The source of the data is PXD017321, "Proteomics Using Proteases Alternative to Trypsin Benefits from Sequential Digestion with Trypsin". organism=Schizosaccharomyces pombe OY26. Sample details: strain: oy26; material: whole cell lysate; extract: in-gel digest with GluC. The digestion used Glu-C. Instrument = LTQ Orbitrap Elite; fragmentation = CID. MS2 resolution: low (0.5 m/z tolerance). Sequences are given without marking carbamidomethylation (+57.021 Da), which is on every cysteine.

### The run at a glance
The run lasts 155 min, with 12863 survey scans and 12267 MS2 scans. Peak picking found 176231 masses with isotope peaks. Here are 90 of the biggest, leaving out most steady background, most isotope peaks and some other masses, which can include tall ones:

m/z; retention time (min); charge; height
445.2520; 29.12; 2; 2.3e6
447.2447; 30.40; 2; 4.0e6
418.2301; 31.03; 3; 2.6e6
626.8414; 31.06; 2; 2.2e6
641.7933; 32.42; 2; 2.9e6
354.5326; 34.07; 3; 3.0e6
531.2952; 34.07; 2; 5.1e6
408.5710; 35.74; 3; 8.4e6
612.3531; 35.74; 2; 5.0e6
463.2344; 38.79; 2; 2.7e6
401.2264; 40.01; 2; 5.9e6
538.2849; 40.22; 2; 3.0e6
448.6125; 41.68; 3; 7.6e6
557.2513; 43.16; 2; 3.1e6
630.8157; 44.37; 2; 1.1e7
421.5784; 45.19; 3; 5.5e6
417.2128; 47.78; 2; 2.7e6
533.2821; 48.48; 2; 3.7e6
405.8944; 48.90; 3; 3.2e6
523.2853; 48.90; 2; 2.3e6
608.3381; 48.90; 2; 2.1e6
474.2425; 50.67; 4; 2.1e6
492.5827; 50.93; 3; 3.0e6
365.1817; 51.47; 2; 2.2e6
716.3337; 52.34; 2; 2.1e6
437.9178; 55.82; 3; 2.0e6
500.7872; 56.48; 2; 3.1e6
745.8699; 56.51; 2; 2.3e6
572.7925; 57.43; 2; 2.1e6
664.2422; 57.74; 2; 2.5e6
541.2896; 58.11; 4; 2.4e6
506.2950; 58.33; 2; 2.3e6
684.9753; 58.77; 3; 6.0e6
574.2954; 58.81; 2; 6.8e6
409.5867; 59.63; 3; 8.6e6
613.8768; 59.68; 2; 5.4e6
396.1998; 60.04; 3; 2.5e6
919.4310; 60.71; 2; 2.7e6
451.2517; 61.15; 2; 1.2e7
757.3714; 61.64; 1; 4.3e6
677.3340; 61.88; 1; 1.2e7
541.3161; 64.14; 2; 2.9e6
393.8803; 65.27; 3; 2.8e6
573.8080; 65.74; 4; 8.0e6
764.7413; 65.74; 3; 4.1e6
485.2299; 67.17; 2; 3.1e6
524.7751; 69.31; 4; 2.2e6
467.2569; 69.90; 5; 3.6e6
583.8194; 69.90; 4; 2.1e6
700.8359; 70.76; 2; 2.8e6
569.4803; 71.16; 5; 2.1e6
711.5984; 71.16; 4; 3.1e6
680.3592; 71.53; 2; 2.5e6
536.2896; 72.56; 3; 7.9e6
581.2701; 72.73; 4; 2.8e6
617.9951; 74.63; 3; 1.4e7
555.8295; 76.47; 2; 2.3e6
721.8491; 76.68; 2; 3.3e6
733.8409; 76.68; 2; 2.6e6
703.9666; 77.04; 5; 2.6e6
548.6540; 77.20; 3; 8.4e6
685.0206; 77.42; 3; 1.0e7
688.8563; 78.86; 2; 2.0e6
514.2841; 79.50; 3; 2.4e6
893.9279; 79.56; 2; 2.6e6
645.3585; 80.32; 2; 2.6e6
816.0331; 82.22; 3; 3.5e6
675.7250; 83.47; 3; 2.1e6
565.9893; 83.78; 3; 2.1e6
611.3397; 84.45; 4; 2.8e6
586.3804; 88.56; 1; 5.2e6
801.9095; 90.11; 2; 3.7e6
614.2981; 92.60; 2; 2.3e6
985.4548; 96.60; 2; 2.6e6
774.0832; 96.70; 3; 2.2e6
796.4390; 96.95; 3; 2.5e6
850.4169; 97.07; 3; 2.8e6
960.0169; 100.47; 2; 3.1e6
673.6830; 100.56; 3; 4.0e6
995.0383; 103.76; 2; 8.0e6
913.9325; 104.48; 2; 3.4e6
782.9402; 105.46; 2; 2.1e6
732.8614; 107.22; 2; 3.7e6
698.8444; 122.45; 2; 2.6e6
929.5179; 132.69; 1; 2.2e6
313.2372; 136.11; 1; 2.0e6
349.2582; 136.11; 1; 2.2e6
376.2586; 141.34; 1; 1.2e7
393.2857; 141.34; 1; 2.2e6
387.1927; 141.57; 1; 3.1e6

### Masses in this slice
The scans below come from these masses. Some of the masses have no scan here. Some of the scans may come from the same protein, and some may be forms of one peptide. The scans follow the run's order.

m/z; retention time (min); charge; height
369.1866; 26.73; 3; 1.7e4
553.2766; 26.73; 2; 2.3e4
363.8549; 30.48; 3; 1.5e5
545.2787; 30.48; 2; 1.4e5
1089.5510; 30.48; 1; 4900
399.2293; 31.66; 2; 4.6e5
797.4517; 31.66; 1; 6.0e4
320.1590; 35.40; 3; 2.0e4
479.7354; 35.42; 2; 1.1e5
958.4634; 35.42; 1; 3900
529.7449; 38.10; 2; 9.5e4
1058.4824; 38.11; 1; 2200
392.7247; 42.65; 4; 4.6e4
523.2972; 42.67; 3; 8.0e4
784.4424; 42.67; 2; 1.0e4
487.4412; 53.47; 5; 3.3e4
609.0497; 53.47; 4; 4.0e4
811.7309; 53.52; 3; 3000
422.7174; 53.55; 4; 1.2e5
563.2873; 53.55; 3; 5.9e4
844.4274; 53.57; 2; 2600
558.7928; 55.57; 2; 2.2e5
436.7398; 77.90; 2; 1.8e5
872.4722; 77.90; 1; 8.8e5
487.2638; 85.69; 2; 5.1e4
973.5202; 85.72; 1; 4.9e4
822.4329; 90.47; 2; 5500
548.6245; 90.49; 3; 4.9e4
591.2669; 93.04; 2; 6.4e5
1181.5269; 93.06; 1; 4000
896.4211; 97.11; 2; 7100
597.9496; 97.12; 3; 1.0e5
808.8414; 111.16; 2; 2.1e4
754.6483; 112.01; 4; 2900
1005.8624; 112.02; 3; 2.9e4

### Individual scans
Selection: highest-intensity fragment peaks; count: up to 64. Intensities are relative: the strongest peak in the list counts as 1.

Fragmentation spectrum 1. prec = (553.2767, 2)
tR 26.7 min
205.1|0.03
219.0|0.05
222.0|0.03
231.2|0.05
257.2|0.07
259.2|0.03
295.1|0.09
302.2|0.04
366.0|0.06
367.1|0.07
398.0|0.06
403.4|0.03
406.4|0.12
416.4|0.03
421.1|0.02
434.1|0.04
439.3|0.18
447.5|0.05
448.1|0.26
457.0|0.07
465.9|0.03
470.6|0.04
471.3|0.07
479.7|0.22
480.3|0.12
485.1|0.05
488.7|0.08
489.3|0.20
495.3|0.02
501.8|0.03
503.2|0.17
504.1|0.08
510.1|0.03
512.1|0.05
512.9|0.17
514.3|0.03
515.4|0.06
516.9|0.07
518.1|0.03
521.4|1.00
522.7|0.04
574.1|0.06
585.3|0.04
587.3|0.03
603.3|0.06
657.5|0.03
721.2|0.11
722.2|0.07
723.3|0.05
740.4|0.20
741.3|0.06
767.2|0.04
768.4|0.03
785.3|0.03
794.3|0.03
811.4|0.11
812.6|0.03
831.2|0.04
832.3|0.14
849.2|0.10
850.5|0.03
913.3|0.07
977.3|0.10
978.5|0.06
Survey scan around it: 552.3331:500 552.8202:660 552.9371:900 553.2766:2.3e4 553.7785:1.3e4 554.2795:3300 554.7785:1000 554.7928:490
Top hit: KKQFAHAM[Oxidation]E
Reliability: very strong, 99%
Competing matches: none close
Fragment annotation:
205.1|0.03 = unknown
219.0|0.05 = unknown
222.0|0.03 = unknown
231.2|0.05 = unknown
257.2|0.07 = b_2
259.2|0.03 = unknown
295.1|0.09 = y_2
302.2|0.04 = unknown
366.0|0.06 = y_3
367.1|0.07 = b_3-H2O
398.0|0.06 = unknown
403.4|0.03 = unknown
406.4|0.12 = b_7^2
416.4|0.03 = unknown
421.1|0.02 = unknown
434.1|0.04 = unknown
439.3|0.18 = unknown
447.5|0.05 = unknown
448.1|0.26 = unknown
457.0|0.07 = unknown
465.9|0.03 = unknown
470.6|0.04 = unknown
471.3|0.07 = unknown
479.7|0.22 = b_8^2
480.3|0.12 = unknown
485.1|0.05 = y_4-H2O
488.7|0.08 = unknown
489.3|0.20 = y_8^2
495.3|0.02 = unknown
501.8|0.03 = unknown
503.2|0.17 = y_4
504.1|0.08 = y_4 iso1
510.1|0.03 = unknown
512.1|0.05 = unknown
512.9|0.17 = unknown
514.3|0.03 = b_4-H2O
515.4|0.06 = b_4-NH3
516.9|0.07 = unknown
518.1|0.03 = unknown
521.4|1.00 = unknown
522.7|0.04 = unknown
574.1|0.06 = y_5
585.3|0.04 = b_5-H2O
587.3|0.03 = unknown
603.3|0.06 = b_5
657.5|0.03 = unknown
721.2|0.11 = y_6
722.2|0.07 = unknown
723.3|0.05 = unknown
740.4|0.20 = b_6
741.3|0.06 = b_6 iso1
767.2|0.04 = unknown
768.4|0.03 = unknown
785.3|0.03 = unknown
794.3|0.03 = b_7-NH3
811.4|0.11 = b_7
812.6|0.03 = unknown
831.2|0.04 = y_7-H2O
832.3|0.14 = y_7-NH3
849.2|0.10 = y_7
850.5|0.03 = unknown
913.3|0.07 = unknown
977.3|0.10 = y_8
978.5|0.06 = y_8 iso1

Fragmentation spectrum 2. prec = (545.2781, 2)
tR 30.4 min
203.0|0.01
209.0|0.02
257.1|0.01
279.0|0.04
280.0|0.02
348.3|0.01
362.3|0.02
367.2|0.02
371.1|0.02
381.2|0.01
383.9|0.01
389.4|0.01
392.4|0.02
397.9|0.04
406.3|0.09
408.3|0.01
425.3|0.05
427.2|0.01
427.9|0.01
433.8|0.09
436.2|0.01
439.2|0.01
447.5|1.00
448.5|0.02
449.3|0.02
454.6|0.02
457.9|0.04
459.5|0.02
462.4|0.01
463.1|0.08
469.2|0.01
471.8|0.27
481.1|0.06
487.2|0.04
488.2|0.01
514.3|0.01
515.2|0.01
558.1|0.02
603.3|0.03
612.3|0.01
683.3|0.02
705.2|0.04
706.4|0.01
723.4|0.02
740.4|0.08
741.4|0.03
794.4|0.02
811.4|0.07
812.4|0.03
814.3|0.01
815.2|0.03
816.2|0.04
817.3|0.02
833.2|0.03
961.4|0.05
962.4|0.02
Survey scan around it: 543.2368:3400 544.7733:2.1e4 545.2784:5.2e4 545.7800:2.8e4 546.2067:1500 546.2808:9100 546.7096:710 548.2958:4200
Against scan 1, this peptide measures about 16.00 Da lighter. The peaks in common include that scan's b_5, b_6, b_7 and b_7^2. Shifted by that mass, divided by the ion's charge: scan 1's b_8^2 to 471.8, y_2 to 279.0, y_4 to 487.2, y_5 to 558.1, y_6 to 705.2.
Top hit: KKQFAHAME
Reliability: very strong, 99%
Competing matches: none close
Fragment annotation:
203.0|0.01 = unknown
209.0|0.02 = unknown
257.1|0.01 = unknown
279.0|0.04 = y_2
280.0|0.02 = unknown
348.3|0.01 = unknown
362.3|0.02 = unknown
367.2|0.02 = unknown
371.1|0.02 = unknown
381.2|0.01 = unknown
383.9|0.01 = unknown
389.4|0.01 = unknown
392.4|0.02 = unknown
397.9|0.04 = unknown
406.3|0.09 = b_7^2
408.3|0.01 = unknown
425.3|0.05 = unknown
427.2|0.01 = unknown
427.9|0.01 = unknown
433.8|0.09 = unknown
436.2|0.01 = unknown
439.2|0.01 = unknown
447.5|1.00 = unknown
448.5|0.02 = unknown
449.3|0.02 = unknown
454.6|0.02 = unknown
457.9|0.04 = unknown
459.5|0.02 = unknown
462.4|0.01 = unknown
463.1|0.08 = unknown
469.2|0.01 = unknown
471.8|0.27 = b_8^2
481.1|0.06 = y_8^2
487.2|0.04 = y_4
488.2|0.01 = y_4 iso1
514.3|0.01 = unknown
515.2|0.01 = unknown
558.1|0.02 = y_5
603.3|0.03 = b_5
612.3|0.01 = unknown
683.3|0.02 = unknown
705.2|0.04 = y_6
706.4|0.01 = unknown
723.4|0.02 = unknown
740.4|0.08 = b_6
741.4|0.03 = b_6 iso1
794.4|0.02 = unknown
811.4|0.07 = b_7
812.4|0.03 = b_7 iso1
814.3|0.01 = unknown
815.2|0.03 = y_7-H2O
816.2|0.04 = y_7-NH3
817.3|0.02 = y_7-NH3 iso1
833.2|0.03 = y_7
961.4|0.05 = y_8
962.4|0.02 = y_8 iso1

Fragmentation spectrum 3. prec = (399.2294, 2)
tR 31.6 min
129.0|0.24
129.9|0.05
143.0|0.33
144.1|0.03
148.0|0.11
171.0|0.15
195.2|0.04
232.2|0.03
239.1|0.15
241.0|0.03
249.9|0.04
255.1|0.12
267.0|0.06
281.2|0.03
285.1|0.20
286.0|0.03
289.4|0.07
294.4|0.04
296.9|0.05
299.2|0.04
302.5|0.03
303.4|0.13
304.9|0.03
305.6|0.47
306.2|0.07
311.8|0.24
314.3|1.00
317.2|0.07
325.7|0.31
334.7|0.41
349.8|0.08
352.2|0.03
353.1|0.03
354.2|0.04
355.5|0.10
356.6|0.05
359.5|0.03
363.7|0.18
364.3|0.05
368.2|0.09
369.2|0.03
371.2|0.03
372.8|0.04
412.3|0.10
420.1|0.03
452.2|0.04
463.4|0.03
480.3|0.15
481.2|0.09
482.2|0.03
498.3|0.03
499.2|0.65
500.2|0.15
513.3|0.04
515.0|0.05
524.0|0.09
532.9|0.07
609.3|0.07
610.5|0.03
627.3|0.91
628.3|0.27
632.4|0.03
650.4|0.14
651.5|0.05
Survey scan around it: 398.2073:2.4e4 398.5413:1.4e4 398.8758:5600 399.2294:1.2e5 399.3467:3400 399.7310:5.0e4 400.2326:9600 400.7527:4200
Top hit: AVKLTHE
Reliability: very strong, 99%
Competing matches: none close
Fragment annotation:
129.0|0.24 = unknown
129.9|0.05 = unknown
143.0|0.33 = a_2
144.1|0.03 = unknown
148.0|0.11 = y_1
171.0|0.15 = b_2
195.2|0.04 = unknown
232.2|0.03 = unknown
239.1|0.15 = unknown
241.0|0.03 = unknown
249.9|0.04 = unknown
255.1|0.12 = unknown
267.0|0.06 = unknown
281.2|0.03 = b_3-H2O
285.1|0.20 = y_2
286.0|0.03 = unknown
289.4|0.07 = unknown
294.4|0.04 = unknown
296.9|0.05 = unknown
299.2|0.04 = b_3
302.5|0.03 = unknown
303.4|0.13 = unknown
304.9|0.03 = unknown
305.6|0.47 = unknown
306.2|0.07 = unknown
311.8|0.24 = unknown
314.3|1.00 = y_5^2
317.2|0.07 = unknown
325.7|0.31 = b_6^2
334.7|0.41 = unknown
349.8|0.08 = unknown
352.2|0.03 = unknown
353.1|0.03 = unknown
354.2|0.04 = unknown
355.5|0.10 = unknown
356.6|0.05 = unknown
359.5|0.03 = unknown
363.7|0.18 = y_6^2
364.3|0.05 = unknown
368.2|0.09 = unknown
369.2|0.03 = unknown
371.2|0.03 = unknown
372.8|0.04 = unknown
412.3|0.10 = b_4
420.1|0.03 = unknown
452.2|0.04 = unknown
463.4|0.03 = unknown
480.3|0.15 = unknown
481.2|0.09 = unknown
482.2|0.03 = unknown
498.3|0.03 = unknown
499.2|0.65 = y_4
500.2|0.15 = y_4 iso1
513.3|0.04 = b_5
515.0|0.05 = unknown
524.0|0.09 = unknown
532.9|0.07 = unknown
609.3|0.07 = y_5-H2O
610.5|0.03 = y_5-H2O iso1
627.3|0.91 = y_5
628.3|0.27 = y_5 iso1
632.4|0.03 = b_6-H2O
650.4|0.14 = b_6
651.5|0.05 = b_6 iso1

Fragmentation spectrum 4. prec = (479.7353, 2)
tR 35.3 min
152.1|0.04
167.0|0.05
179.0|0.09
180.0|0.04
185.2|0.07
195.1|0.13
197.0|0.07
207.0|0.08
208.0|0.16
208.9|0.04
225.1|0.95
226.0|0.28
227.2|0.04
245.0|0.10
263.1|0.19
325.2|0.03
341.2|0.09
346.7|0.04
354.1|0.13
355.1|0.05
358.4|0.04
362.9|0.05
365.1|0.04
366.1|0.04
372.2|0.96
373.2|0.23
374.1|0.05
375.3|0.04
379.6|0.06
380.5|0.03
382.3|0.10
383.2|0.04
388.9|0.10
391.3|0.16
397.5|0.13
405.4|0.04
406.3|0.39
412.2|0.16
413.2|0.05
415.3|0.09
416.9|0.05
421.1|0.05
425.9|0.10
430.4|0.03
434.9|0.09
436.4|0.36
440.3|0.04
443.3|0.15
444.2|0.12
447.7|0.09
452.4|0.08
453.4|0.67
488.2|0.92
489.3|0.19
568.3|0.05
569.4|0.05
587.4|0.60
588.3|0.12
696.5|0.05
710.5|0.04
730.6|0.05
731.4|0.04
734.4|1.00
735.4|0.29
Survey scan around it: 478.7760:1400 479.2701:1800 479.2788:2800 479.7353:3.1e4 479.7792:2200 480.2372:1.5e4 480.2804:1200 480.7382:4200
Top hit: SHFVPKDE
Reliability: very strong, 99%
Competing matches: none close
Fragment annotation:
152.1|0.04 = unknown
167.0|0.05 = unknown
179.0|0.09 = unknown
180.0|0.04 = unknown
185.2|0.07 = unknown
195.1|0.13 = unknown
197.0|0.07 = a_2
207.0|0.08 = b_2-H2O
208.0|0.16 = unknown
208.9|0.04 = unknown
225.1|0.95 = b_2
226.0|0.28 = unknown
227.2|0.04 = unknown
245.0|0.10 = y_2-H2O
263.1|0.19 = y_2
325.2|0.03 = unknown
341.2|0.09 = unknown
346.7|0.04 = unknown
354.1|0.13 = b_3-H2O
355.1|0.05 = unknown
358.4|0.04 = unknown
362.9|0.05 = unknown
365.1|0.04 = unknown
366.1|0.04 = unknown
372.2|0.96 = b_3
373.2|0.23 = unknown
374.1|0.05 = unknown
375.3|0.04 = unknown
379.6|0.06 = unknown
380.5|0.03 = unknown
382.3|0.10 = unknown
383.2|0.04 = unknown
388.9|0.10 = unknown
391.3|0.16 = y_3
397.5|0.13 = unknown
405.4|0.04 = unknown
406.3|0.39 = b_7^2
412.2|0.16 = unknown
413.2|0.05 = unknown
415.3|0.09 = unknown
416.9|0.05 = unknown
421.1|0.05 = unknown
425.9|0.10 = unknown
430.4|0.03 = unknown
434.9|0.09 = unknown
436.4|0.36 = y_7^2
440.3|0.04 = unknown
443.3|0.15 = unknown
444.2|0.12 = unknown
447.7|0.09 = unknown
452.4|0.08 = unknown
453.4|0.67 = unknown
488.2|0.92 = y_4
489.3|0.19 = y_4 iso1
568.3|0.05 = b_5
569.4|0.05 = y_5-H2O
587.4|0.60 = y_5
588.3|0.12 = y_5 iso1
696.5|0.05 = b_6
710.5|0.04 = unknown
730.6|0.05 = unknown
731.4|0.04 = unknown
734.4|1.00 = y_6
735.4|0.29 = y_6 iso1

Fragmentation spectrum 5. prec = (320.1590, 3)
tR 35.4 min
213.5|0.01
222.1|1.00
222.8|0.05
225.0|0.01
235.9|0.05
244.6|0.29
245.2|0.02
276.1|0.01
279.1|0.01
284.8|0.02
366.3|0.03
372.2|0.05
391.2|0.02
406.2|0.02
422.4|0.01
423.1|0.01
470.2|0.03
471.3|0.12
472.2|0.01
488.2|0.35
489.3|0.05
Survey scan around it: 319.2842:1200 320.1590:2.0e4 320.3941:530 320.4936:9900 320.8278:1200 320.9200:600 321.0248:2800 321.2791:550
Top hit: SHFVPKDE
Reliability: very strong, 99%
Competing matches: none close
Fragment annotation:
213.5|0.01 = unknown
222.1|1.00 = unknown
222.8|0.05 = unknown
225.0|0.01 = unknown
235.9|0.05 = unknown
244.6|0.29 = y_4^2
245.2|0.02 = unknown
276.1|0.01 = unknown
279.1|0.01 = unknown
284.8|0.02 = b_5^2
366.3|0.03 = unknown
372.2|0.05 = b_3
391.2|0.02 = unknown
406.2|0.02 = unknown
422.4|0.01 = unknown
423.1|0.01 = unknown
470.2|0.03 = y_4-H2O
471.3|0.12 = b_4
472.2|0.01 = b_4 iso1
488.2|0.35 = y_4
489.3|0.05 = y_4 iso1

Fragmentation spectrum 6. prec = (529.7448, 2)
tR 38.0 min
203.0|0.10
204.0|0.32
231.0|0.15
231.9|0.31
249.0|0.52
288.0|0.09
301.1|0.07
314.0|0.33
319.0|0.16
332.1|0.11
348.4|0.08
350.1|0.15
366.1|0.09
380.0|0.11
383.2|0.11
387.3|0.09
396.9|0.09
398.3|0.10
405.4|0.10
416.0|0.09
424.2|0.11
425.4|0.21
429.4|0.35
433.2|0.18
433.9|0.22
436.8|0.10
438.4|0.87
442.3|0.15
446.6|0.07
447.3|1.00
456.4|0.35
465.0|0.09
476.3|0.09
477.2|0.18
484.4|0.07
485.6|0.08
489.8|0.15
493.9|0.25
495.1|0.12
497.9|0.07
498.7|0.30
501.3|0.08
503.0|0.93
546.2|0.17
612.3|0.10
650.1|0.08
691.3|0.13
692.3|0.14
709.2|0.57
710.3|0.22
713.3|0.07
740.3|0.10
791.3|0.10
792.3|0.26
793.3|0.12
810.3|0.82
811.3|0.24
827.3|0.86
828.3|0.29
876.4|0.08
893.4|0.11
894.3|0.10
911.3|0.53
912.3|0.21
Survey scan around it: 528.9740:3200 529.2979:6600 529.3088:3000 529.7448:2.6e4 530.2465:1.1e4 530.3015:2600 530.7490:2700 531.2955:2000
Top hit: CASKVYTTE
Reliability: very strong, 99%
Competing matches: none close
Fragment annotation:
203.0|0.10 = unknown
204.0|0.32 = a_2
231.0|0.15 = y_2-H2O
231.9|0.31 = b_2
249.0|0.52 = y_2
288.0|0.09 = unknown
301.1|0.07 = b_3-H2O
314.0|0.33 = unknown
319.0|0.16 = b_3
332.1|0.11 = unknown
348.4|0.08 = unknown
350.1|0.15 = y_3
366.1|0.09 = unknown
380.0|0.11 = unknown
383.2|0.11 = unknown
387.3|0.09 = unknown
396.9|0.09 = unknown
398.3|0.10 = unknown
405.4|0.10 = unknown
416.0|0.09 = unknown
424.2|0.11 = unknown
425.4|0.21 = unknown
429.4|0.35 = unknown
433.2|0.18 = unknown
433.9|0.22 = unknown
436.8|0.10 = unknown
438.4|0.87 = unknown
442.3|0.15 = unknown
446.6|0.07 = unknown
447.3|1.00 = unknown
456.4|0.35 = b_8^2
465.0|0.09 = unknown
476.3|0.09 = unknown
477.2|0.18 = unknown
484.4|0.07 = unknown
485.6|0.08 = unknown
489.8|0.15 = unknown
493.9|0.25 = unknown
495.1|0.12 = unknown
497.9|0.07 = unknown
498.7|0.30 = unknown
501.3|0.08 = unknown
503.0|0.93 = unknown
546.2|0.17 = b_5
612.3|0.10 = y_5
650.1|0.08 = unknown
691.3|0.13 = b_6-H2O
692.3|0.14 = b_6-NH3
709.2|0.57 = b_6
710.3|0.22 = b_6 iso1
713.3|0.07 = unknown
740.3|0.10 = y_6
791.3|0.10 = unknown
792.3|0.26 = b_7-H2O
793.3|0.12 = unknown
810.3|0.82 = b_7
811.3|0.24 = b_7 iso1
827.3|0.86 = y_7
828.3|0.29 = y_7 iso1
876.4|0.08 = unknown
893.4|0.11 = b_8-H2O
894.3|0.10 = unknown
911.3|0.53 = b_8
912.3|0.21 = b_8 iso1

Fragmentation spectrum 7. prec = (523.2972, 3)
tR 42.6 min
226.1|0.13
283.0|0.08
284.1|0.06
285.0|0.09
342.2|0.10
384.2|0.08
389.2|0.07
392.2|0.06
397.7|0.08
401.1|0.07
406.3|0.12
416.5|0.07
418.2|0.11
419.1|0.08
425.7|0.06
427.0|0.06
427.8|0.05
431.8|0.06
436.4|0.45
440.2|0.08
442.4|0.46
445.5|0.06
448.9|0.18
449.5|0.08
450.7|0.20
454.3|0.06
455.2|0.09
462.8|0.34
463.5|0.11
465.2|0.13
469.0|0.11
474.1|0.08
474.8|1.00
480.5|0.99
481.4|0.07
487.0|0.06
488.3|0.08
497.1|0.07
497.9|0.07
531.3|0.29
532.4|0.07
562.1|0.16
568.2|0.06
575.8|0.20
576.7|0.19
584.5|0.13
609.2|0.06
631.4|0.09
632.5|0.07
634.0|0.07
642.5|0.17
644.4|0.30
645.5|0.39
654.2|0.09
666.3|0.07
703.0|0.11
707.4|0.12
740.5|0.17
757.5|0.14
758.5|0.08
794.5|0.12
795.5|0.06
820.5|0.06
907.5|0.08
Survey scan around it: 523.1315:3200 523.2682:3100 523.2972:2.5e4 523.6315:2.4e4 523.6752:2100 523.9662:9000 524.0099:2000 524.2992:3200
Top hit: AGRNRAGQLILRNE
Reliability: very strong, 99%
Competing matches: none close
Fragment annotation:
226.1|0.13 = unknown
283.0|0.08 = unknown
284.1|0.06 = unknown
285.0|0.09 = b_3
342.2|0.10 = b_7^2
384.2|0.08 = unknown
389.2|0.07 = unknown
392.2|0.06 = unknown
397.7|0.08 = unknown
401.1|0.07 = unknown
406.3|0.12 = b_8^2
416.5|0.07 = unknown
418.2|0.11 = y_3
419.1|0.08 = unknown
425.7|0.06 = unknown
427.0|0.06 = unknown
427.8|0.05 = unknown
431.8|0.06 = unknown
436.4|0.45 = b_12^3
440.2|0.08 = unknown
442.4|0.46 = unknown
445.5|0.06 = unknown
448.9|0.18 = unknown
449.5|0.08 = unknown
450.7|0.20 = unknown
454.3|0.06 = unknown
455.2|0.09 = unknown
462.8|0.34 = b_9^2
463.5|0.11 = unknown
465.2|0.13 = unknown
469.0|0.11 = unknown
474.1|0.08 = unknown
474.8|1.00 = unknown
480.5|0.99 = unknown
481.4|0.07 = unknown
487.0|0.06 = unknown
488.3|0.08 = unknown
497.1|0.07 = unknown
497.9|0.07 = unknown
531.3|0.29 = y_4
532.4|0.07 = y_4 iso1
562.1|0.16 = unknown
568.2|0.06 = unknown
575.8|0.20 = b_11^2
576.7|0.19 = unknown
584.5|0.13 = unknown
609.2|0.06 = unknown
631.4|0.09 = unknown
632.5|0.07 = unknown
634.0|0.07 = unknown
642.5|0.17 = y_11^2
644.4|0.30 = y_5
645.5|0.39 = unknown
654.2|0.09 = b_12^2
666.3|0.07 = unknown
703.0|0.11 = unknown
707.4|0.12 = unknown
740.5|0.17 = unknown
757.5|0.14 = y_6
758.5|0.08 = y_6 iso1
794.5|0.12 = unknown
795.5|0.06 = unknown
820.5|0.06 = unknown
907.5|0.08 = unknown

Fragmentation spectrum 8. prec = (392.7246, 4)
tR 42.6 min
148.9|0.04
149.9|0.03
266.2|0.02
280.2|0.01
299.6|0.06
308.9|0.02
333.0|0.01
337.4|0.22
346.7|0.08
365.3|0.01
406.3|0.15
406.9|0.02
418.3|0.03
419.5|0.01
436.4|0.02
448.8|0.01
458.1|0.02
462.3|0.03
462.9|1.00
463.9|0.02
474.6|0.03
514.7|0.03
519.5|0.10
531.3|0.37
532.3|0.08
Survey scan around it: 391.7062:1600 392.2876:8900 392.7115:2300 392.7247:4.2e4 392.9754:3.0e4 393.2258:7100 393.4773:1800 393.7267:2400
Same neutral mass as scan 7, at another charge and at about the same time. The peaks in common include scan 7's b_8^2, b_9^2, y_3 and y_4.
Top hit: AGRNRAGQLILRNE
Reliability: strong, 90%
Competing matches: none close
Fragment annotation:
148.9|0.04 = unknown
149.9|0.03 = unknown
266.2|0.02 = y_4^2
280.2|0.01 = unknown
299.6|0.06 = unknown
308.9|0.02 = unknown
333.0|0.01 = unknown
337.4|0.22 = unknown
346.7|0.08 = unknown
365.3|0.01 = unknown
406.3|0.15 = b_8^2
406.9|0.02 = unknown
418.3|0.03 = y_3
419.5|0.01 = unknown
436.4|0.02 = unknown
448.8|0.01 = unknown
458.1|0.02 = unknown
462.3|0.03 = unknown
462.9|1.00 = b_9^2
463.9|0.02 = unknown
474.6|0.03 = unknown
514.7|0.03 = unknown
519.5|0.10 = b_10^2
531.3|0.37 = y_4
532.3|0.08 = y_4 iso1

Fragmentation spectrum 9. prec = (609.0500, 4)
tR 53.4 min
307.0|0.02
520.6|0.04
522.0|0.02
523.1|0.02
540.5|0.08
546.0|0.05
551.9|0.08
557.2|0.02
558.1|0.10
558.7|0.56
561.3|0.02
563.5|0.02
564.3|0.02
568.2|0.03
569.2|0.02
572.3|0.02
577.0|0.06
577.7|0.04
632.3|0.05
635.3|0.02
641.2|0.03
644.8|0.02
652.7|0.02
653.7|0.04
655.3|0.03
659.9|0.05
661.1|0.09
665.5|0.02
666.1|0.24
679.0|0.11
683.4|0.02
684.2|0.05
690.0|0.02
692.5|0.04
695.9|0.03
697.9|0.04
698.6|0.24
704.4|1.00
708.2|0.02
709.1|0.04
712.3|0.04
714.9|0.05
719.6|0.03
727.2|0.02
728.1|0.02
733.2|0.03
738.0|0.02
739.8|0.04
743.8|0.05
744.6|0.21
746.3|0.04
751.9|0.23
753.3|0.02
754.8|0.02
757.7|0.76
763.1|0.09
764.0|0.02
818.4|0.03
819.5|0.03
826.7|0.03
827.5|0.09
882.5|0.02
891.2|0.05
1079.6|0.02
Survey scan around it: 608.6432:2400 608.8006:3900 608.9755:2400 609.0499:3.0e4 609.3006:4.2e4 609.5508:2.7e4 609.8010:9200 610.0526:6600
Top hit: YCDTIKQSASASRRRVFVCE
Reliability: very strong, 98%
Competing matches: none close
Fragment annotation:
307.0|0.02 = unknown
520.6|0.04 = unknown
522.0|0.02 = unknown
523.1|0.02 = unknown
540.5|0.08 = unknown
546.0|0.05 = unknown
551.9|0.08 = unknown
557.2|0.02 = unknown
558.1|0.10 = unknown
558.7|0.56 = unknown
561.3|0.02 = unknown
563.5|0.02 = unknown
564.3|0.02 = unknown
568.2|0.03 = unknown
569.2|0.02 = unknown
572.3|0.02 = unknown
577.0|0.06 = unknown
577.7|0.04 = unknown
632.3|0.05 = unknown
635.3|0.02 = unknown
641.2|0.03 = unknown
644.8|0.02 = unknown
652.7|0.02 = unknown
653.7|0.04 = unknown
655.3|0.03 = unknown
659.9|0.05 = unknown
661.1|0.09 = unknown
665.5|0.02 = unknown
666.1|0.24 = y_17^3
679.0|0.11 = unknown
683.4|0.02 = unknown
684.2|0.05 = unknown
690.0|0.02 = unknown
692.5|0.04 = unknown
695.9|0.03 = unknown
697.9|0.04 = unknown
698.6|0.24 = unknown
704.4|1.00 = y_18^3
708.2|0.02 = unknown
709.1|0.04 = unknown
712.3|0.04 = unknown
714.9|0.05 = unknown
719.6|0.03 = y_12^2
727.2|0.02 = unknown
728.1|0.02 = unknown
733.2|0.03 = unknown
738.0|0.02 = unknown
739.8|0.04 = unknown
743.8|0.05 = unknown
744.6|0.21 = unknown
746.3|0.04 = unknown
751.9|0.23 = unknown
753.3|0.02 = unknown
754.8|0.02 = unknown
757.7|0.76 = y_19^3
763.1|0.09 = y_13^2
764.0|0.02 = unknown
818.4|0.03 = unknown
819.5|0.03 = unknown
826.7|0.03 = unknown
827.5|0.09 = unknown
882.5|0.02 = unknown
891.2|0.05 = unknown
1079.6|0.02 = unknown

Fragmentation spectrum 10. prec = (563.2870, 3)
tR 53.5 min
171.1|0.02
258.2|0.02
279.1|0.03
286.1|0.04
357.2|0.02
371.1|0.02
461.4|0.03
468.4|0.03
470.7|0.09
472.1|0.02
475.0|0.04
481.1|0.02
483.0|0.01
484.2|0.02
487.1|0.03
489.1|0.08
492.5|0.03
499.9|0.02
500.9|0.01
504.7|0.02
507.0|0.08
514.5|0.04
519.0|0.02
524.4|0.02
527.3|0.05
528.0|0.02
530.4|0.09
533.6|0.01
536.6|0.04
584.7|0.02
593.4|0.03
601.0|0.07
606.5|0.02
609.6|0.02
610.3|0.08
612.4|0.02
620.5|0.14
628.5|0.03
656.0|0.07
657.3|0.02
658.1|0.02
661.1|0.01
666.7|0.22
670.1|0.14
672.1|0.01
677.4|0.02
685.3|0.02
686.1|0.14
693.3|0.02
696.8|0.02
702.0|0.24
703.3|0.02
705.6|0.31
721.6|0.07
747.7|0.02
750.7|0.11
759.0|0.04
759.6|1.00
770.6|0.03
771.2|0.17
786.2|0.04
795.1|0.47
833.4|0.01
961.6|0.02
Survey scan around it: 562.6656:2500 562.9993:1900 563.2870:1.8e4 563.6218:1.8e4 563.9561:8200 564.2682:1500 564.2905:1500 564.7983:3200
Relative to scan 2, this peptide measures about 598.30 Da heavier. The peaks in common include that scan's y_2, y_6 and y_8. Moved by the same mass, divided by the ion's charge: scan 2's b_8^2 to 771.2 (b_14^2 here).
Top hit: VADAIEKKQFAHAME
Reliability: very strong, 99%
Competing matches: none close
Fragment annotation:
171.1|0.02 = b_2
258.2|0.02 = unknown
279.1|0.03 = y_2
286.1|0.04 = unknown
357.2|0.02 = unknown
371.1|0.02 = unknown
461.4|0.03 = unknown
468.4|0.03 = unknown
470.7|0.09 = b_13^3 or b_5
472.1|0.02 = unknown
475.0|0.04 = unknown
481.1|0.02 = unknown
483.0|0.01 = unknown
484.2|0.02 = unknown
487.1|0.03 = unknown
489.1|0.08 = unknown
492.5|0.03 = b_9^2
499.9|0.02 = unknown
500.9|0.01 = unknown
504.7|0.02 = unknown
507.0|0.08 = unknown
514.5|0.04 = unknown
519.0|0.02 = unknown
524.4|0.02 = unknown
527.3|0.05 = unknown
528.0|0.02 = unknown
530.4|0.09 = y_14^3
533.6|0.01 = unknown
536.6|0.04 = unknown
584.7|0.02 = unknown
593.4|0.03 = unknown
601.0|0.07 = unknown
606.5|0.02 = unknown
609.6|0.02 = unknown
610.3|0.08 = y_10^2
612.4|0.02 = unknown
620.5|0.14 = unknown
628.5|0.03 = unknown
656.0|0.07 = unknown
657.3|0.02 = unknown
658.1|0.02 = unknown
661.1|0.01 = unknown
666.7|0.22 = y_11^2
670.1|0.14 = b_12^2
672.1|0.01 = unknown
677.4|0.02 = unknown
685.3|0.02 = unknown
686.1|0.14 = unknown
693.3|0.02 = unknown
696.8|0.02 = unknown
702.0|0.24 = y_12^2
703.3|0.02 = unknown
705.6|0.31 = y_6
721.6|0.07 = unknown
747.7|0.02 = unknown
750.7|0.11 = y_13-H2O^2
759.0|0.04 = unknown
759.6|1.00 = y_13^2
770.6|0.03 = unknown
771.2|0.17 = b_14^2
786.2|0.04 = unknown
795.1|0.47 = y_14^2
833.4|0.01 = unknown
961.6|0.02 = y_8

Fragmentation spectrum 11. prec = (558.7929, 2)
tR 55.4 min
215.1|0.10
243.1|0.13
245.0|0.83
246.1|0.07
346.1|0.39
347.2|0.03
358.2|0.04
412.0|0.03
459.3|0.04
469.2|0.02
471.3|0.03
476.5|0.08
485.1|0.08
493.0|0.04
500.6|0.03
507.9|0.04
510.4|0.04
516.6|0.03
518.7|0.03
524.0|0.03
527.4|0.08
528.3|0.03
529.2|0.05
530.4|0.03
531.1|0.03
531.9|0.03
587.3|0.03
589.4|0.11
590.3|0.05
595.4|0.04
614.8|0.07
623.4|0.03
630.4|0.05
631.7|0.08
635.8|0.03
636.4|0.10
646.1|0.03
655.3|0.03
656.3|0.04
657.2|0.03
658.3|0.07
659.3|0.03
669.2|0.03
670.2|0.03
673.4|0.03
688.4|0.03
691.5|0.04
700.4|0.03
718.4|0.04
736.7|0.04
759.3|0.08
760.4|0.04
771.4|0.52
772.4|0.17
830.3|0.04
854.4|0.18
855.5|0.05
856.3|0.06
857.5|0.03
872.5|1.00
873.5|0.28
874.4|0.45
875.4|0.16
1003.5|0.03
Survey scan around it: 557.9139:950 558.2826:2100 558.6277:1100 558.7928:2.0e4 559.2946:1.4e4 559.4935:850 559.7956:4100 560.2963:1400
Top hit: LEDTKAITPE
Reliability: very strong, 99%
Competing matches: none close
Fragment annotation:
215.1|0.10 = a_2
243.1|0.13 = b_2
245.0|0.83 = y_2
246.1|0.07 = unknown
346.1|0.39 = y_3
347.2|0.03 = unknown
358.2|0.04 = b_3
412.0|0.03 = unknown
459.3|0.04 = unknown
469.2|0.02 = unknown
471.3|0.03 = unknown
476.5|0.08 = unknown
485.1|0.08 = unknown
493.0|0.04 = unknown
500.6|0.03 = unknown
507.9|0.04 = unknown
510.4|0.04 = unknown
516.6|0.03 = unknown
518.7|0.03 = unknown
524.0|0.03 = unknown
527.4|0.08 = unknown
528.3|0.03 = unknown
529.2|0.05 = unknown
530.4|0.03 = unknown
531.1|0.03 = unknown
531.9|0.03 = unknown
587.3|0.03 = b_5
589.4|0.11 = unknown
590.3|0.05 = unknown
595.4|0.04 = unknown
614.8|0.07 = unknown
623.4|0.03 = unknown
630.4|0.05 = unknown
631.7|0.08 = unknown
635.8|0.03 = unknown
636.4|0.10 = unknown
646.1|0.03 = unknown
655.3|0.03 = unknown
656.3|0.04 = unknown
657.2|0.03 = unknown
658.3|0.07 = unknown
659.3|0.03 = unknown
669.2|0.03 = unknown
670.2|0.03 = unknown
673.4|0.03 = unknown
688.4|0.03 = unknown
691.5|0.04 = unknown
700.4|0.03 = unknown
718.4|0.04 = unknown
736.7|0.04 = unknown
759.3|0.08 = y_7
760.4|0.04 = y_7 iso1
771.4|0.52 = b_7
772.4|0.17 = b_7 iso1
830.3|0.04 = unknown
854.4|0.18 = b_8-H2O
855.5|0.05 = unknown
856.3|0.06 = y_8-H2O
857.5|0.03 = y_8-H2O iso1
872.5|1.00 = b_8
873.5|0.28 = b_8 iso1
874.4|0.45 = y_8
875.4|0.16 = y_8 iso1
1003.5|0.03 = y_9

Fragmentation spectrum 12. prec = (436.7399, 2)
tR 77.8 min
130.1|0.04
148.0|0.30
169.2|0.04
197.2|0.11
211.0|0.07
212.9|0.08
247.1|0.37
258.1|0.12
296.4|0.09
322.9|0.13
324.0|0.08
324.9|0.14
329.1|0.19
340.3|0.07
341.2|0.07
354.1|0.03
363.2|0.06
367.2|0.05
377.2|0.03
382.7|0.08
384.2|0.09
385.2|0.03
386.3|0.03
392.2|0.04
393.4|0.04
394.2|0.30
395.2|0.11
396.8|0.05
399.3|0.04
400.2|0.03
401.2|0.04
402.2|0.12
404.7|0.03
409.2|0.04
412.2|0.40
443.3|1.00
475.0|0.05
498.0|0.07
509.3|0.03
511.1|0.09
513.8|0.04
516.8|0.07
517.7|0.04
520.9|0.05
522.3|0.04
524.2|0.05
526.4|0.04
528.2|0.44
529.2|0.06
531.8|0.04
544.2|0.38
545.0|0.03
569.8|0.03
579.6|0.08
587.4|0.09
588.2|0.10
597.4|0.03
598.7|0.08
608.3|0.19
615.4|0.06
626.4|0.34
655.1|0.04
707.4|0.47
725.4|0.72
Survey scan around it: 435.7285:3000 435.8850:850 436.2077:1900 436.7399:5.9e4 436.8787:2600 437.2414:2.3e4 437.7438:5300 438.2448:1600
Top hit: SGLATPVVE
Reliability: very strong, 99%
Competing matches: none close
Fragment annotation:
130.1|0.04 = y_1-H2O
148.0|0.30 = y_1
169.2|0.04 = unknown
197.2|0.11 = unknown
211.0|0.07 = unknown
212.9|0.08 = unknown
247.1|0.37 = y_2
258.1|0.12 = b_3
296.4|0.09 = unknown
322.9|0.13 = unknown
324.0|0.08 = unknown
324.9|0.14 = unknown
329.1|0.19 = b_4
340.3|0.07 = unknown
341.2|0.07 = unknown
354.1|0.03 = unknown
363.2|0.06 = unknown
367.2|0.05 = unknown
377.2|0.03 = unknown
382.7|0.08 = unknown
384.2|0.09 = unknown
385.2|0.03 = unknown
386.3|0.03 = unknown
392.2|0.04 = unknown
393.4|0.04 = unknown
394.2|0.30 = unknown
395.2|0.11 = unknown
396.8|0.05 = unknown
399.3|0.04 = unknown
400.2|0.03 = unknown
401.2|0.04 = unknown
402.2|0.12 = a_5
404.7|0.03 = unknown
409.2|0.04 = unknown
412.2|0.40 = b_5-H2O
443.3|1.00 = y_4
475.0|0.05 = unknown
498.0|0.07 = unknown
509.3|0.03 = b_6-H2O
511.1|0.09 = unknown
513.8|0.04 = unknown
516.8|0.07 = unknown
517.7|0.04 = unknown
520.9|0.05 = unknown
522.3|0.04 = unknown
524.2|0.05 = unknown
526.4|0.04 = unknown
528.2|0.44 = unknown
529.2|0.06 = unknown
531.8|0.04 = unknown
544.2|0.38 = y_5
545.0|0.03 = unknown
569.8|0.03 = unknown
579.6|0.08 = unknown
587.4|0.09 = unknown
588.2|0.10 = unknown
597.4|0.03 = y_6-H2O
598.7|0.08 = unknown
608.3|0.19 = b_7-H2O
615.4|0.06 = y_6
626.4|0.34 = b_7
655.1|0.04 = unknown
707.4|0.47 = b_8-H2O
725.4|0.72 = b_8

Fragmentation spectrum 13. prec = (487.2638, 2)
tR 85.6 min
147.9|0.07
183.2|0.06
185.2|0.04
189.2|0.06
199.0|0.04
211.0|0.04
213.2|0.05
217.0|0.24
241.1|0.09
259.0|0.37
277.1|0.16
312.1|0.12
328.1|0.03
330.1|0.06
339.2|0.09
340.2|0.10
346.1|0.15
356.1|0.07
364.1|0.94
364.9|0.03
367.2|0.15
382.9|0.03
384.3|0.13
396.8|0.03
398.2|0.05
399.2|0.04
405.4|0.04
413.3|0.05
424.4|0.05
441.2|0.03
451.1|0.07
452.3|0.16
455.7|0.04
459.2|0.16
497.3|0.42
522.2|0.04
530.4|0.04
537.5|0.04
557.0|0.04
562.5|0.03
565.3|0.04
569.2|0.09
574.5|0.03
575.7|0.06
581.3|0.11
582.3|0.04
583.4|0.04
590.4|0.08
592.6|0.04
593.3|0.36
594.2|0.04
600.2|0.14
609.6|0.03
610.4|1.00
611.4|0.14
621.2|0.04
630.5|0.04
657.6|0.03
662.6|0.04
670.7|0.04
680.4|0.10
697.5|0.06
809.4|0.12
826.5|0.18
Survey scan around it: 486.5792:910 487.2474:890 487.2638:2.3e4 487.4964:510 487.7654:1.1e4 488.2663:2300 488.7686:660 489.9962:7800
Top hit: VIGNIISEE
Reliability: very strong, 99%
Competing matches: none close
Fragment annotation:
147.9|0.07 = unknown
183.2|0.06 = unknown
185.2|0.04 = a_2
189.2|0.06 = unknown
199.0|0.04 = unknown
211.0|0.04 = unknown
213.2|0.05 = b_2
217.0|0.24 = unknown
241.1|0.09 = unknown
259.0|0.37 = unknown
277.1|0.16 = y_2
312.1|0.12 = unknown
328.1|0.03 = unknown
330.1|0.06 = unknown
339.2|0.09 = unknown
340.2|0.10 = unknown
346.1|0.15 = y_3-H2O
356.1|0.07 = unknown
364.1|0.94 = y_3
364.9|0.03 = unknown
367.2|0.15 = b_4-NH3
382.9|0.03 = unknown
384.3|0.13 = b_4
396.8|0.03 = unknown
398.2|0.05 = unknown
399.2|0.04 = unknown
405.4|0.04 = unknown
413.3|0.05 = unknown
424.4|0.05 = unknown
441.2|0.03 = unknown
451.1|0.07 = unknown
452.3|0.16 = unknown
455.7|0.04 = unknown
459.2|0.16 = y_4-H2O
497.3|0.42 = b_5
522.2|0.04 = unknown
530.4|0.04 = unknown
537.5|0.04 = unknown
557.0|0.04 = unknown
562.5|0.03 = unknown
565.3|0.04 = unknown
569.2|0.09 = unknown
574.5|0.03 = unknown
575.7|0.06 = unknown
581.3|0.11 = unknown
582.3|0.04 = unknown
583.4|0.04 = unknown
590.4|0.08 = unknown
592.6|0.04 = unknown
593.3|0.36 = b_6-NH3
594.2|0.04 = b_6-NH3 iso1
600.2|0.14 = unknown
609.6|0.03 = unknown
610.4|1.00 = b_6
611.4|0.14 = b_6 iso1
621.2|0.04 = unknown
630.5|0.04 = unknown
657.6|0.03 = unknown
662.6|0.04 = unknown
670.7|0.04 = unknown
680.4|0.10 = b_7-NH3
697.5|0.06 = b_7
809.4|0.12 = b_8-NH3
826.5|0.18 = b_8

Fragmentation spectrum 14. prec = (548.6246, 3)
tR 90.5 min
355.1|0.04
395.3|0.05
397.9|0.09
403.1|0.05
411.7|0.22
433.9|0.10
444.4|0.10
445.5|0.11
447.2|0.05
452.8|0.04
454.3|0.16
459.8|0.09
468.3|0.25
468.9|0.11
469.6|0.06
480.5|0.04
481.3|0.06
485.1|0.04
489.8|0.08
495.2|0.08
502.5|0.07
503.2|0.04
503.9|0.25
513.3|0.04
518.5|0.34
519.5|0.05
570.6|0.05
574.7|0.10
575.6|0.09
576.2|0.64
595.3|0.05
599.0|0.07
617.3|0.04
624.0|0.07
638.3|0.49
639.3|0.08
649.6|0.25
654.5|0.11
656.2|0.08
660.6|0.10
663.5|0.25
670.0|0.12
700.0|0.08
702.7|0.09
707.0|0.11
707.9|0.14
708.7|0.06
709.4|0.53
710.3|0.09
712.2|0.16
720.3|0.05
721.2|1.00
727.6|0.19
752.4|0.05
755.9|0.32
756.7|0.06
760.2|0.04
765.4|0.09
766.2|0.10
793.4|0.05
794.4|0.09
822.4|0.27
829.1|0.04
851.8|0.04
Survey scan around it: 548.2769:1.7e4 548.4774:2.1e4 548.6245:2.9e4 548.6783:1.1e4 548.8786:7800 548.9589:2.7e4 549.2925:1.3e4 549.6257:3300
Top hit: MHNLVNILAGKTFAD
Reliability: very strong, 99%
Competing matches: none close
Fragment annotation:
355.1|0.04 = unknown
395.3|0.05 = unknown
397.9|0.09 = unknown
403.1|0.05 = unknown
411.7|0.22 = y_8^2 or b_7^2
433.9|0.10 = unknown
444.4|0.10 = unknown
445.5|0.11 = unknown
447.2|0.05 = unknown
452.8|0.04 = unknown
454.3|0.16 = unknown
459.8|0.09 = unknown
468.3|0.25 = y_9^2 or b_8^2
468.9|0.11 = unknown
469.6|0.06 = unknown
480.5|0.04 = unknown
481.3|0.06 = unknown
485.1|0.04 = unknown
489.8|0.08 = unknown
495.2|0.08 = unknown
502.5|0.07 = unknown
503.2|0.04 = unknown
503.9|0.25 = b_9^2
513.3|0.04 = unknown
518.5|0.34 = unknown
519.5|0.05 = unknown
570.6|0.05 = unknown
574.7|0.10 = unknown
575.6|0.09 = unknown
576.2|0.64 = unknown
595.3|0.05 = b_5
599.0|0.07 = unknown
617.3|0.04 = unknown
624.0|0.07 = unknown
638.3|0.49 = y_6
639.3|0.08 = y_6 iso1
649.6|0.25 = unknown
654.5|0.11 = unknown
656.2|0.08 = unknown
660.6|0.10 = unknown
663.5|0.25 = unknown
670.0|0.12 = unknown
700.0|0.08 = unknown
702.7|0.09 = unknown
707.0|0.11 = unknown
707.9|0.14 = unknown
708.7|0.06 = unknown
709.4|0.53 = y_7 or b_6
710.3|0.09 = unknown
712.2|0.16 = unknown
720.3|0.05 = unknown
721.2|1.00 = unknown
727.6|0.19 = unknown
752.4|0.05 = unknown
755.9|0.32 = b_14^2
756.7|0.06 = unknown
760.2|0.04 = unknown
765.4|0.09 = unknown
766.2|0.10 = unknown
793.4|0.05 = unknown
794.4|0.09 = unknown
822.4|0.27 = y_8 or b_7
829.1|0.04 = unknown
851.8|0.04 = unknown

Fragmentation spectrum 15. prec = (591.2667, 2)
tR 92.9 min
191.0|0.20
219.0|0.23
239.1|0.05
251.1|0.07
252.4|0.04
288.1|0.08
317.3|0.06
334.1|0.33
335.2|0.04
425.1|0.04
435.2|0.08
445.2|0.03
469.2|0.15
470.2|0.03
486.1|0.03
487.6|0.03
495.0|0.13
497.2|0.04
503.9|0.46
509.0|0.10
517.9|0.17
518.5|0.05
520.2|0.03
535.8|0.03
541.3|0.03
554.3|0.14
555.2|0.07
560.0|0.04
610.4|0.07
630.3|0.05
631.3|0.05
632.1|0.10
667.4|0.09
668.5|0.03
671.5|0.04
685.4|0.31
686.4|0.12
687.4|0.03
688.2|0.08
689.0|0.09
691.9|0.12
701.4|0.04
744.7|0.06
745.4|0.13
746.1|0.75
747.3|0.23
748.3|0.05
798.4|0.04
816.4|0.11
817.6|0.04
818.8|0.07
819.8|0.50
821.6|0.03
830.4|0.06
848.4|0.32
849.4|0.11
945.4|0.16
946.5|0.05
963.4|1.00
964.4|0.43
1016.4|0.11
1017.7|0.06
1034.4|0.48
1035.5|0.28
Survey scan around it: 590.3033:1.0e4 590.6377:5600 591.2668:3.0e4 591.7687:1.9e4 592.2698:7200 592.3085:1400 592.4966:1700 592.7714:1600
Top hit: FADYLHTWE
Reliability: very strong, 98%
Competing matches: none close
Fragment annotation:
191.0|0.20 = a_2
219.0|0.23 = b_2
239.1|0.05 = unknown
251.1|0.07 = unknown
252.4|0.04 = unknown
288.1|0.08 = unknown
317.3|0.06 = unknown
334.1|0.33 = y_2 or b_3
335.2|0.04 = unknown
425.1|0.04 = unknown
435.2|0.08 = y_3
445.2|0.03 = unknown
469.2|0.15 = a_4
470.2|0.03 = unknown
486.1|0.03 = unknown
487.6|0.03 = unknown
495.0|0.13 = unknown
497.2|0.04 = b_4
503.9|0.46 = unknown
509.0|0.10 = unknown
517.9|0.17 = y_8^2 or b_8^2
518.5|0.05 = unknown
520.2|0.03 = unknown
535.8|0.03 = unknown
541.3|0.03 = unknown
554.3|0.14 = y_4-H2O
555.2|0.07 = y_4-H2O iso1
560.0|0.04 = unknown
610.4|0.07 = b_5
630.3|0.05 = unknown
631.3|0.05 = unknown
632.1|0.10 = unknown
667.4|0.09 = y_5-H2O
668.5|0.03 = y_5-H2O iso1
671.5|0.04 = unknown
685.4|0.31 = y_5
686.4|0.12 = y_5 iso1
687.4|0.03 = unknown
688.2|0.08 = unknown
689.0|0.09 = unknown
691.9|0.12 = unknown
701.4|0.04 = unknown
744.7|0.06 = unknown
745.4|0.13 = unknown
746.1|0.75 = unknown
747.3|0.23 = unknown
748.3|0.05 = unknown
798.4|0.04 = unknown
816.4|0.11 = unknown
817.6|0.04 = unknown
818.8|0.07 = unknown
819.8|0.50 = unknown
821.6|0.03 = unknown
830.4|0.06 = unknown
848.4|0.32 = y_6
849.4|0.11 = y_6 iso1
945.4|0.16 = y_7-H2O
946.5|0.05 = y_7-H2O iso1
963.4|1.00 = y_7
964.4|0.43 = y_7 iso1
1016.4|0.11 = b_8-H2O or y_8-H2O
1017.7|0.06 = unknown
1034.4|0.48 = y_8
1035.5|0.28 = y_8 iso1

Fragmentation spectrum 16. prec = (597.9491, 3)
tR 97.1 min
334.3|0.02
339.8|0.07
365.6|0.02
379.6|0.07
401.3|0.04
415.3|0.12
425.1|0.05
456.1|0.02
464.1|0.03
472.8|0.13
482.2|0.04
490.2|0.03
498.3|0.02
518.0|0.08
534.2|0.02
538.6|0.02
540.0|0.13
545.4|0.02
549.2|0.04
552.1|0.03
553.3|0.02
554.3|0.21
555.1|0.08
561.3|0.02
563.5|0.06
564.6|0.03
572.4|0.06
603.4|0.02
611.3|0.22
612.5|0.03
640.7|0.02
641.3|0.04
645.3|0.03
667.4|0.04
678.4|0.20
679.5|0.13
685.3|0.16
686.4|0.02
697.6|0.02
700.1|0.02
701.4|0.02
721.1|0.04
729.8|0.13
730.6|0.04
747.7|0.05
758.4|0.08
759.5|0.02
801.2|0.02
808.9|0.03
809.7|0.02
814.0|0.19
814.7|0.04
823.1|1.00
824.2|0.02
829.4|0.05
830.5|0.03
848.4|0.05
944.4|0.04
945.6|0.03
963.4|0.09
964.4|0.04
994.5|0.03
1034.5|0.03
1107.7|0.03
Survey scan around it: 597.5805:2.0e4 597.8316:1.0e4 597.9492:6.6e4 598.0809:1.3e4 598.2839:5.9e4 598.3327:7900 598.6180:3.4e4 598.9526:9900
Relative to scan 15, the neutral mass is about 610.31 Da heavier. Shared peaks include that scan's y_5, y_6, y_7 and y_8. Shifted by that mass: that scan's b_2 to 829.4 (b_7 here).
Top hit: LRDPEFADYLHTWE
Reliability: very strong, 99%
Competing matches: none close
Fragment annotation:
334.3|0.02 = unknown
339.8|0.07 = unknown
365.6|0.02 = unknown
379.6|0.07 = unknown
401.3|0.04 = unknown
415.3|0.12 = b_7^2
425.1|0.05 = unknown
456.1|0.02 = unknown
464.1|0.03 = unknown
472.8|0.13 = b_8^2
482.2|0.04 = unknown
490.2|0.03 = unknown
498.3|0.02 = unknown
518.0|0.08 = unknown
534.2|0.02 = unknown
538.6|0.02 = unknown
540.0|0.13 = unknown
545.4|0.02 = unknown
549.2|0.04 = unknown
552.1|0.03 = unknown
553.3|0.02 = unknown
554.3|0.21 = b_9^2
555.1|0.08 = unknown
561.3|0.02 = unknown
563.5|0.06 = unknown
564.6|0.03 = unknown
572.4|0.06 = unknown
603.4|0.02 = unknown
611.3|0.22 = b_5
612.5|0.03 = unknown
640.7|0.02 = unknown
641.3|0.04 = unknown
645.3|0.03 = unknown
667.4|0.04 = unknown
678.4|0.20 = unknown
679.5|0.13 = unknown
685.3|0.16 = y_5
686.4|0.02 = y_5 iso1
697.6|0.02 = unknown
700.1|0.02 = unknown
701.4|0.02 = unknown
721.1|0.04 = unknown
729.8|0.13 = b_12^2
730.6|0.04 = unknown
747.7|0.05 = unknown
758.4|0.08 = b_6
759.5|0.02 = b_6 iso1
801.2|0.02 = unknown
808.9|0.03 = unknown
809.7|0.02 = unknown
814.0|0.19 = b_13-H2O^2
814.7|0.04 = unknown
823.1|1.00 = b_13^2
824.2|0.02 = unknown
829.4|0.05 = b_7
830.5|0.03 = b_7 iso1
848.4|0.05 = y_6
944.4|0.04 = b_8
945.6|0.03 = b_8 iso1
963.4|0.09 = y_7
964.4|0.04 = y_7 iso1
994.5|0.03 = unknown
1034.5|0.03 = y_8
1107.7|0.03 = unknown

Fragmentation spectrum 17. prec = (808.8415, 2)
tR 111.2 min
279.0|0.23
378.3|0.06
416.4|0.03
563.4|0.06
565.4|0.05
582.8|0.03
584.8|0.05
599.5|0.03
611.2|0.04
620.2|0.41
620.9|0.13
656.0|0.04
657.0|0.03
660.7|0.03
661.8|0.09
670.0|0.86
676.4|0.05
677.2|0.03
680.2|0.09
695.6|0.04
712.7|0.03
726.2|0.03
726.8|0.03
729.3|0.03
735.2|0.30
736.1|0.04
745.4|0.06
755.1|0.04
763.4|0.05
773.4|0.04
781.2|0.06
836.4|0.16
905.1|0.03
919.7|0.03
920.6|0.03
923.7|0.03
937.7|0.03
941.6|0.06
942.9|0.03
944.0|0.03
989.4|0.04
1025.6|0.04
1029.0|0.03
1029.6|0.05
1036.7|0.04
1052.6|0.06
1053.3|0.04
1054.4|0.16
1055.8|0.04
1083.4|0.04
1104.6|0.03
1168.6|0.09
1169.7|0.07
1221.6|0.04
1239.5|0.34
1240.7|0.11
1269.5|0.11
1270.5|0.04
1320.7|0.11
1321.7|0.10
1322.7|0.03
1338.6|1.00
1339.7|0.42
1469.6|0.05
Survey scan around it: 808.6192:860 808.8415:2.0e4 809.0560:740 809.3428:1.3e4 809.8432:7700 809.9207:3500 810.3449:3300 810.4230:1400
Top hit: FSLGCDTCLNAVME
Reliability: very strong, 99%
Competing matches: none close
Fragment annotation:
279.0|0.23 = y_2
378.3|0.06 = y_3
416.4|0.03 = unknown
563.4|0.06 = y_5
565.4|0.05 = b_5
582.8|0.03 = unknown
584.8|0.05 = unknown
599.5|0.03 = unknown
611.2|0.04 = unknown
620.2|0.41 = unknown
620.9|0.13 = unknown
656.0|0.04 = unknown
657.0|0.03 = unknown
660.7|0.03 = unknown
661.8|0.09 = unknown
670.0|0.86 = unknown
676.4|0.05 = y_6
677.2|0.03 = unknown
680.2|0.09 = b_6
695.6|0.04 = unknown
712.7|0.03 = unknown
726.2|0.03 = unknown
726.8|0.03 = unknown
729.3|0.03 = unknown
735.2|0.30 = unknown
736.1|0.04 = unknown
745.4|0.06 = unknown
755.1|0.04 = unknown
763.4|0.05 = b_7-H2O
773.4|0.04 = unknown
781.2|0.06 = b_7
836.4|0.16 = y_7
905.1|0.03 = unknown
919.7|0.03 = unknown
920.6|0.03 = unknown
923.7|0.03 = unknown
937.7|0.03 = unknown
941.6|0.06 = unknown
942.9|0.03 = unknown
944.0|0.03 = unknown
989.4|0.04 = unknown
1025.6|0.04 = unknown
1029.0|0.03 = unknown
1029.6|0.05 = unknown
1036.7|0.04 = unknown
1052.6|0.06 = y_9
1053.3|0.04 = unknown
1054.4|0.16 = b_9
1055.8|0.04 = unknown
1083.4|0.04 = unknown
1104.6|0.03 = unknown
1168.6|0.09 = b_10
1169.7|0.07 = b_10 iso1
1221.6|0.04 = b_11-H2O
1239.5|0.34 = b_11
1240.7|0.11 = b_11 iso1
1269.5|0.11 = y_11
1270.5|0.04 = y_11 iso1
1320.7|0.11 = b_12-H2O
1321.7|0.10 = b_12-H2O iso1
1322.7|0.03 = unknown
1338.6|1.00 = b_12
1339.7|0.42 = b_12 iso1
1469.6|0.05 = unknown

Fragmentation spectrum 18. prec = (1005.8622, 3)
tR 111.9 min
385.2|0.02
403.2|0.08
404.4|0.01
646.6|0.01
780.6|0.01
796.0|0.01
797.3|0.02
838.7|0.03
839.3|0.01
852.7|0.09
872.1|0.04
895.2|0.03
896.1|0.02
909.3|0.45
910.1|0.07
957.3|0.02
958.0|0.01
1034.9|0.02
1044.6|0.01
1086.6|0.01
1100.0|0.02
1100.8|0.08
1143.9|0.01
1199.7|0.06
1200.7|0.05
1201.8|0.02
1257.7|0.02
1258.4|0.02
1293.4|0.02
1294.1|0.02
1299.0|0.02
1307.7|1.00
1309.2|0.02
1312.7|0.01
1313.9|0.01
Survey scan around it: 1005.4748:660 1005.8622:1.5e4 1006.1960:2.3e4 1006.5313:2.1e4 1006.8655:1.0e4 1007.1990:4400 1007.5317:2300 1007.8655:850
Top hit: SARVNYPSFRIPMAIIPATISNNVPGTE
Reliability: strong, 90%
Competing matches: none close
Fragment annotation:
385.2|0.02 = unknown
403.2|0.08 = y_4
404.4|0.01 = y_4 iso1
646.6|0.01 = unknown
780.6|0.01 = unknown
796.0|0.01 = unknown
797.3|0.02 = unknown
838.7|0.03 = unknown
839.3|0.01 = unknown
852.7|0.09 = b_15^2
872.1|0.04 = b_24^3
895.2|0.03 = unknown
896.1|0.02 = unknown
909.3|0.45 = b_16^2
910.1|0.07 = unknown
957.3|0.02 = unknown
958.0|0.01 = unknown
1034.9|0.02 = unknown
1044.6|0.01 = unknown
1086.6|0.01 = unknown
1100.0|0.02 = unknown
1100.8|0.08 = unknown
1143.9|0.01 = unknown
1199.7|0.06 = y_12
1200.7|0.05 = unknown
1201.8|0.02 = unknown
1257.7|0.02 = unknown
1258.4|0.02 = unknown
1293.4|0.02 = unknown
1294.1|0.02 = unknown
1299.0|0.02 = unknown
1307.7|1.00 = unknown
1309.2|0.02 = unknown
1312.7|0.01 = unknown
1313.9|0.01 = unknown

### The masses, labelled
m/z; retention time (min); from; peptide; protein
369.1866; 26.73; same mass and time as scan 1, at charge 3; KKQFAHAM[Oxidation]E; pfk1
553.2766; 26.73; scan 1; KKQFAHAM[Oxidation]E; pfk1
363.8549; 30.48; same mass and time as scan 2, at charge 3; KKQFAHAME; pfk1
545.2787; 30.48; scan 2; KKQFAHAME; pfk1
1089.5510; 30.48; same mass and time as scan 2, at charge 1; KKQFAHAME; pfk1
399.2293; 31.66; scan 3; AVKLTHE; pfk1
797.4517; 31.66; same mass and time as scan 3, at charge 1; AVKLTHE; pfk1
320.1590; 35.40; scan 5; SHFVPKDE; pfk1
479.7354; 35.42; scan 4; SHFVPKDE; pfk1
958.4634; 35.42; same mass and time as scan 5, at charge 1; SHFVPKDE; pfk1
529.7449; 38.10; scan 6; CASKVYTTE; pfk1
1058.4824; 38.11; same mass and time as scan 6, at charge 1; CASKVYTTE; pfk1
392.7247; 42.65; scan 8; AGRNRAGQLILRNE; pfk1
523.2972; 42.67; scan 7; AGRNRAGQLILRNE; pfk1
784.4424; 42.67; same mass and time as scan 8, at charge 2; AGRNRAGQLILRNE; pfk1
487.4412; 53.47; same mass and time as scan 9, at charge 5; YCDTIKQSASASRRRVFVCE; pfk1
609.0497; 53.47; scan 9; YCDTIKQSASASRRRVFVCE; pfk1
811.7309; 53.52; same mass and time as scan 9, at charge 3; YCDTIKQSASASRRRVFVCE; pfk1
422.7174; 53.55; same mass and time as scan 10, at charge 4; VADAIEKKQFAHAME; pfk1
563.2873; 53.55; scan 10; VADAIEKKQFAHAME; pfk1
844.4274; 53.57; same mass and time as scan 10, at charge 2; VADAIEKKQFAHAME; pfk1
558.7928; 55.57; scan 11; LEDTKAITPE; pfk1
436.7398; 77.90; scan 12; SGLATPVVE; pfk1
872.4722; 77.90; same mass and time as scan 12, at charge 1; SGLATPVVE; pfk1
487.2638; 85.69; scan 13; VIGNIISEE; pfk1
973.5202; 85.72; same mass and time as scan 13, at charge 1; VIGNIISEE; pfk1
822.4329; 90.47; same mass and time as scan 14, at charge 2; MHNLVNILAGKTFAD; pfk1
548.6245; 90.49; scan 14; MHNLVNILAGKTFAD; pfk1
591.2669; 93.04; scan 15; FADYLHTWE; pfk1
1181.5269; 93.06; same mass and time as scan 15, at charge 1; FADYLHTWE; pfk1
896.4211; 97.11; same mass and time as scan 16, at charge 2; LRDPEFADYLHTWE; pfk1
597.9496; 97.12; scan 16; LRDPEFADYLHTWE; pfk1
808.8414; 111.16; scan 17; FSLGCDTCLNAVME; pfk1
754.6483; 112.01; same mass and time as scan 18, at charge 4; SARVNYPSFRIPMAIIPATISNNVPGTE; pfk1
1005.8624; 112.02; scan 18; SARVNYPSFRIPMAIIPATISNNVPGTE; pfk1

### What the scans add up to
- Scans 1, 2, 3, 4, 5, 6, 7, 8, 9, 10, 11, 12, 13, 14, 15, 16, 17 and 18: 15 peptides of ATP-dependent 6-phosphofructokinase (pfk1, O42938). These scans cover residues 171-179, 318-327, 531-566, 575-582, 694-755, 804-835 and 928-942 of its 942 residues.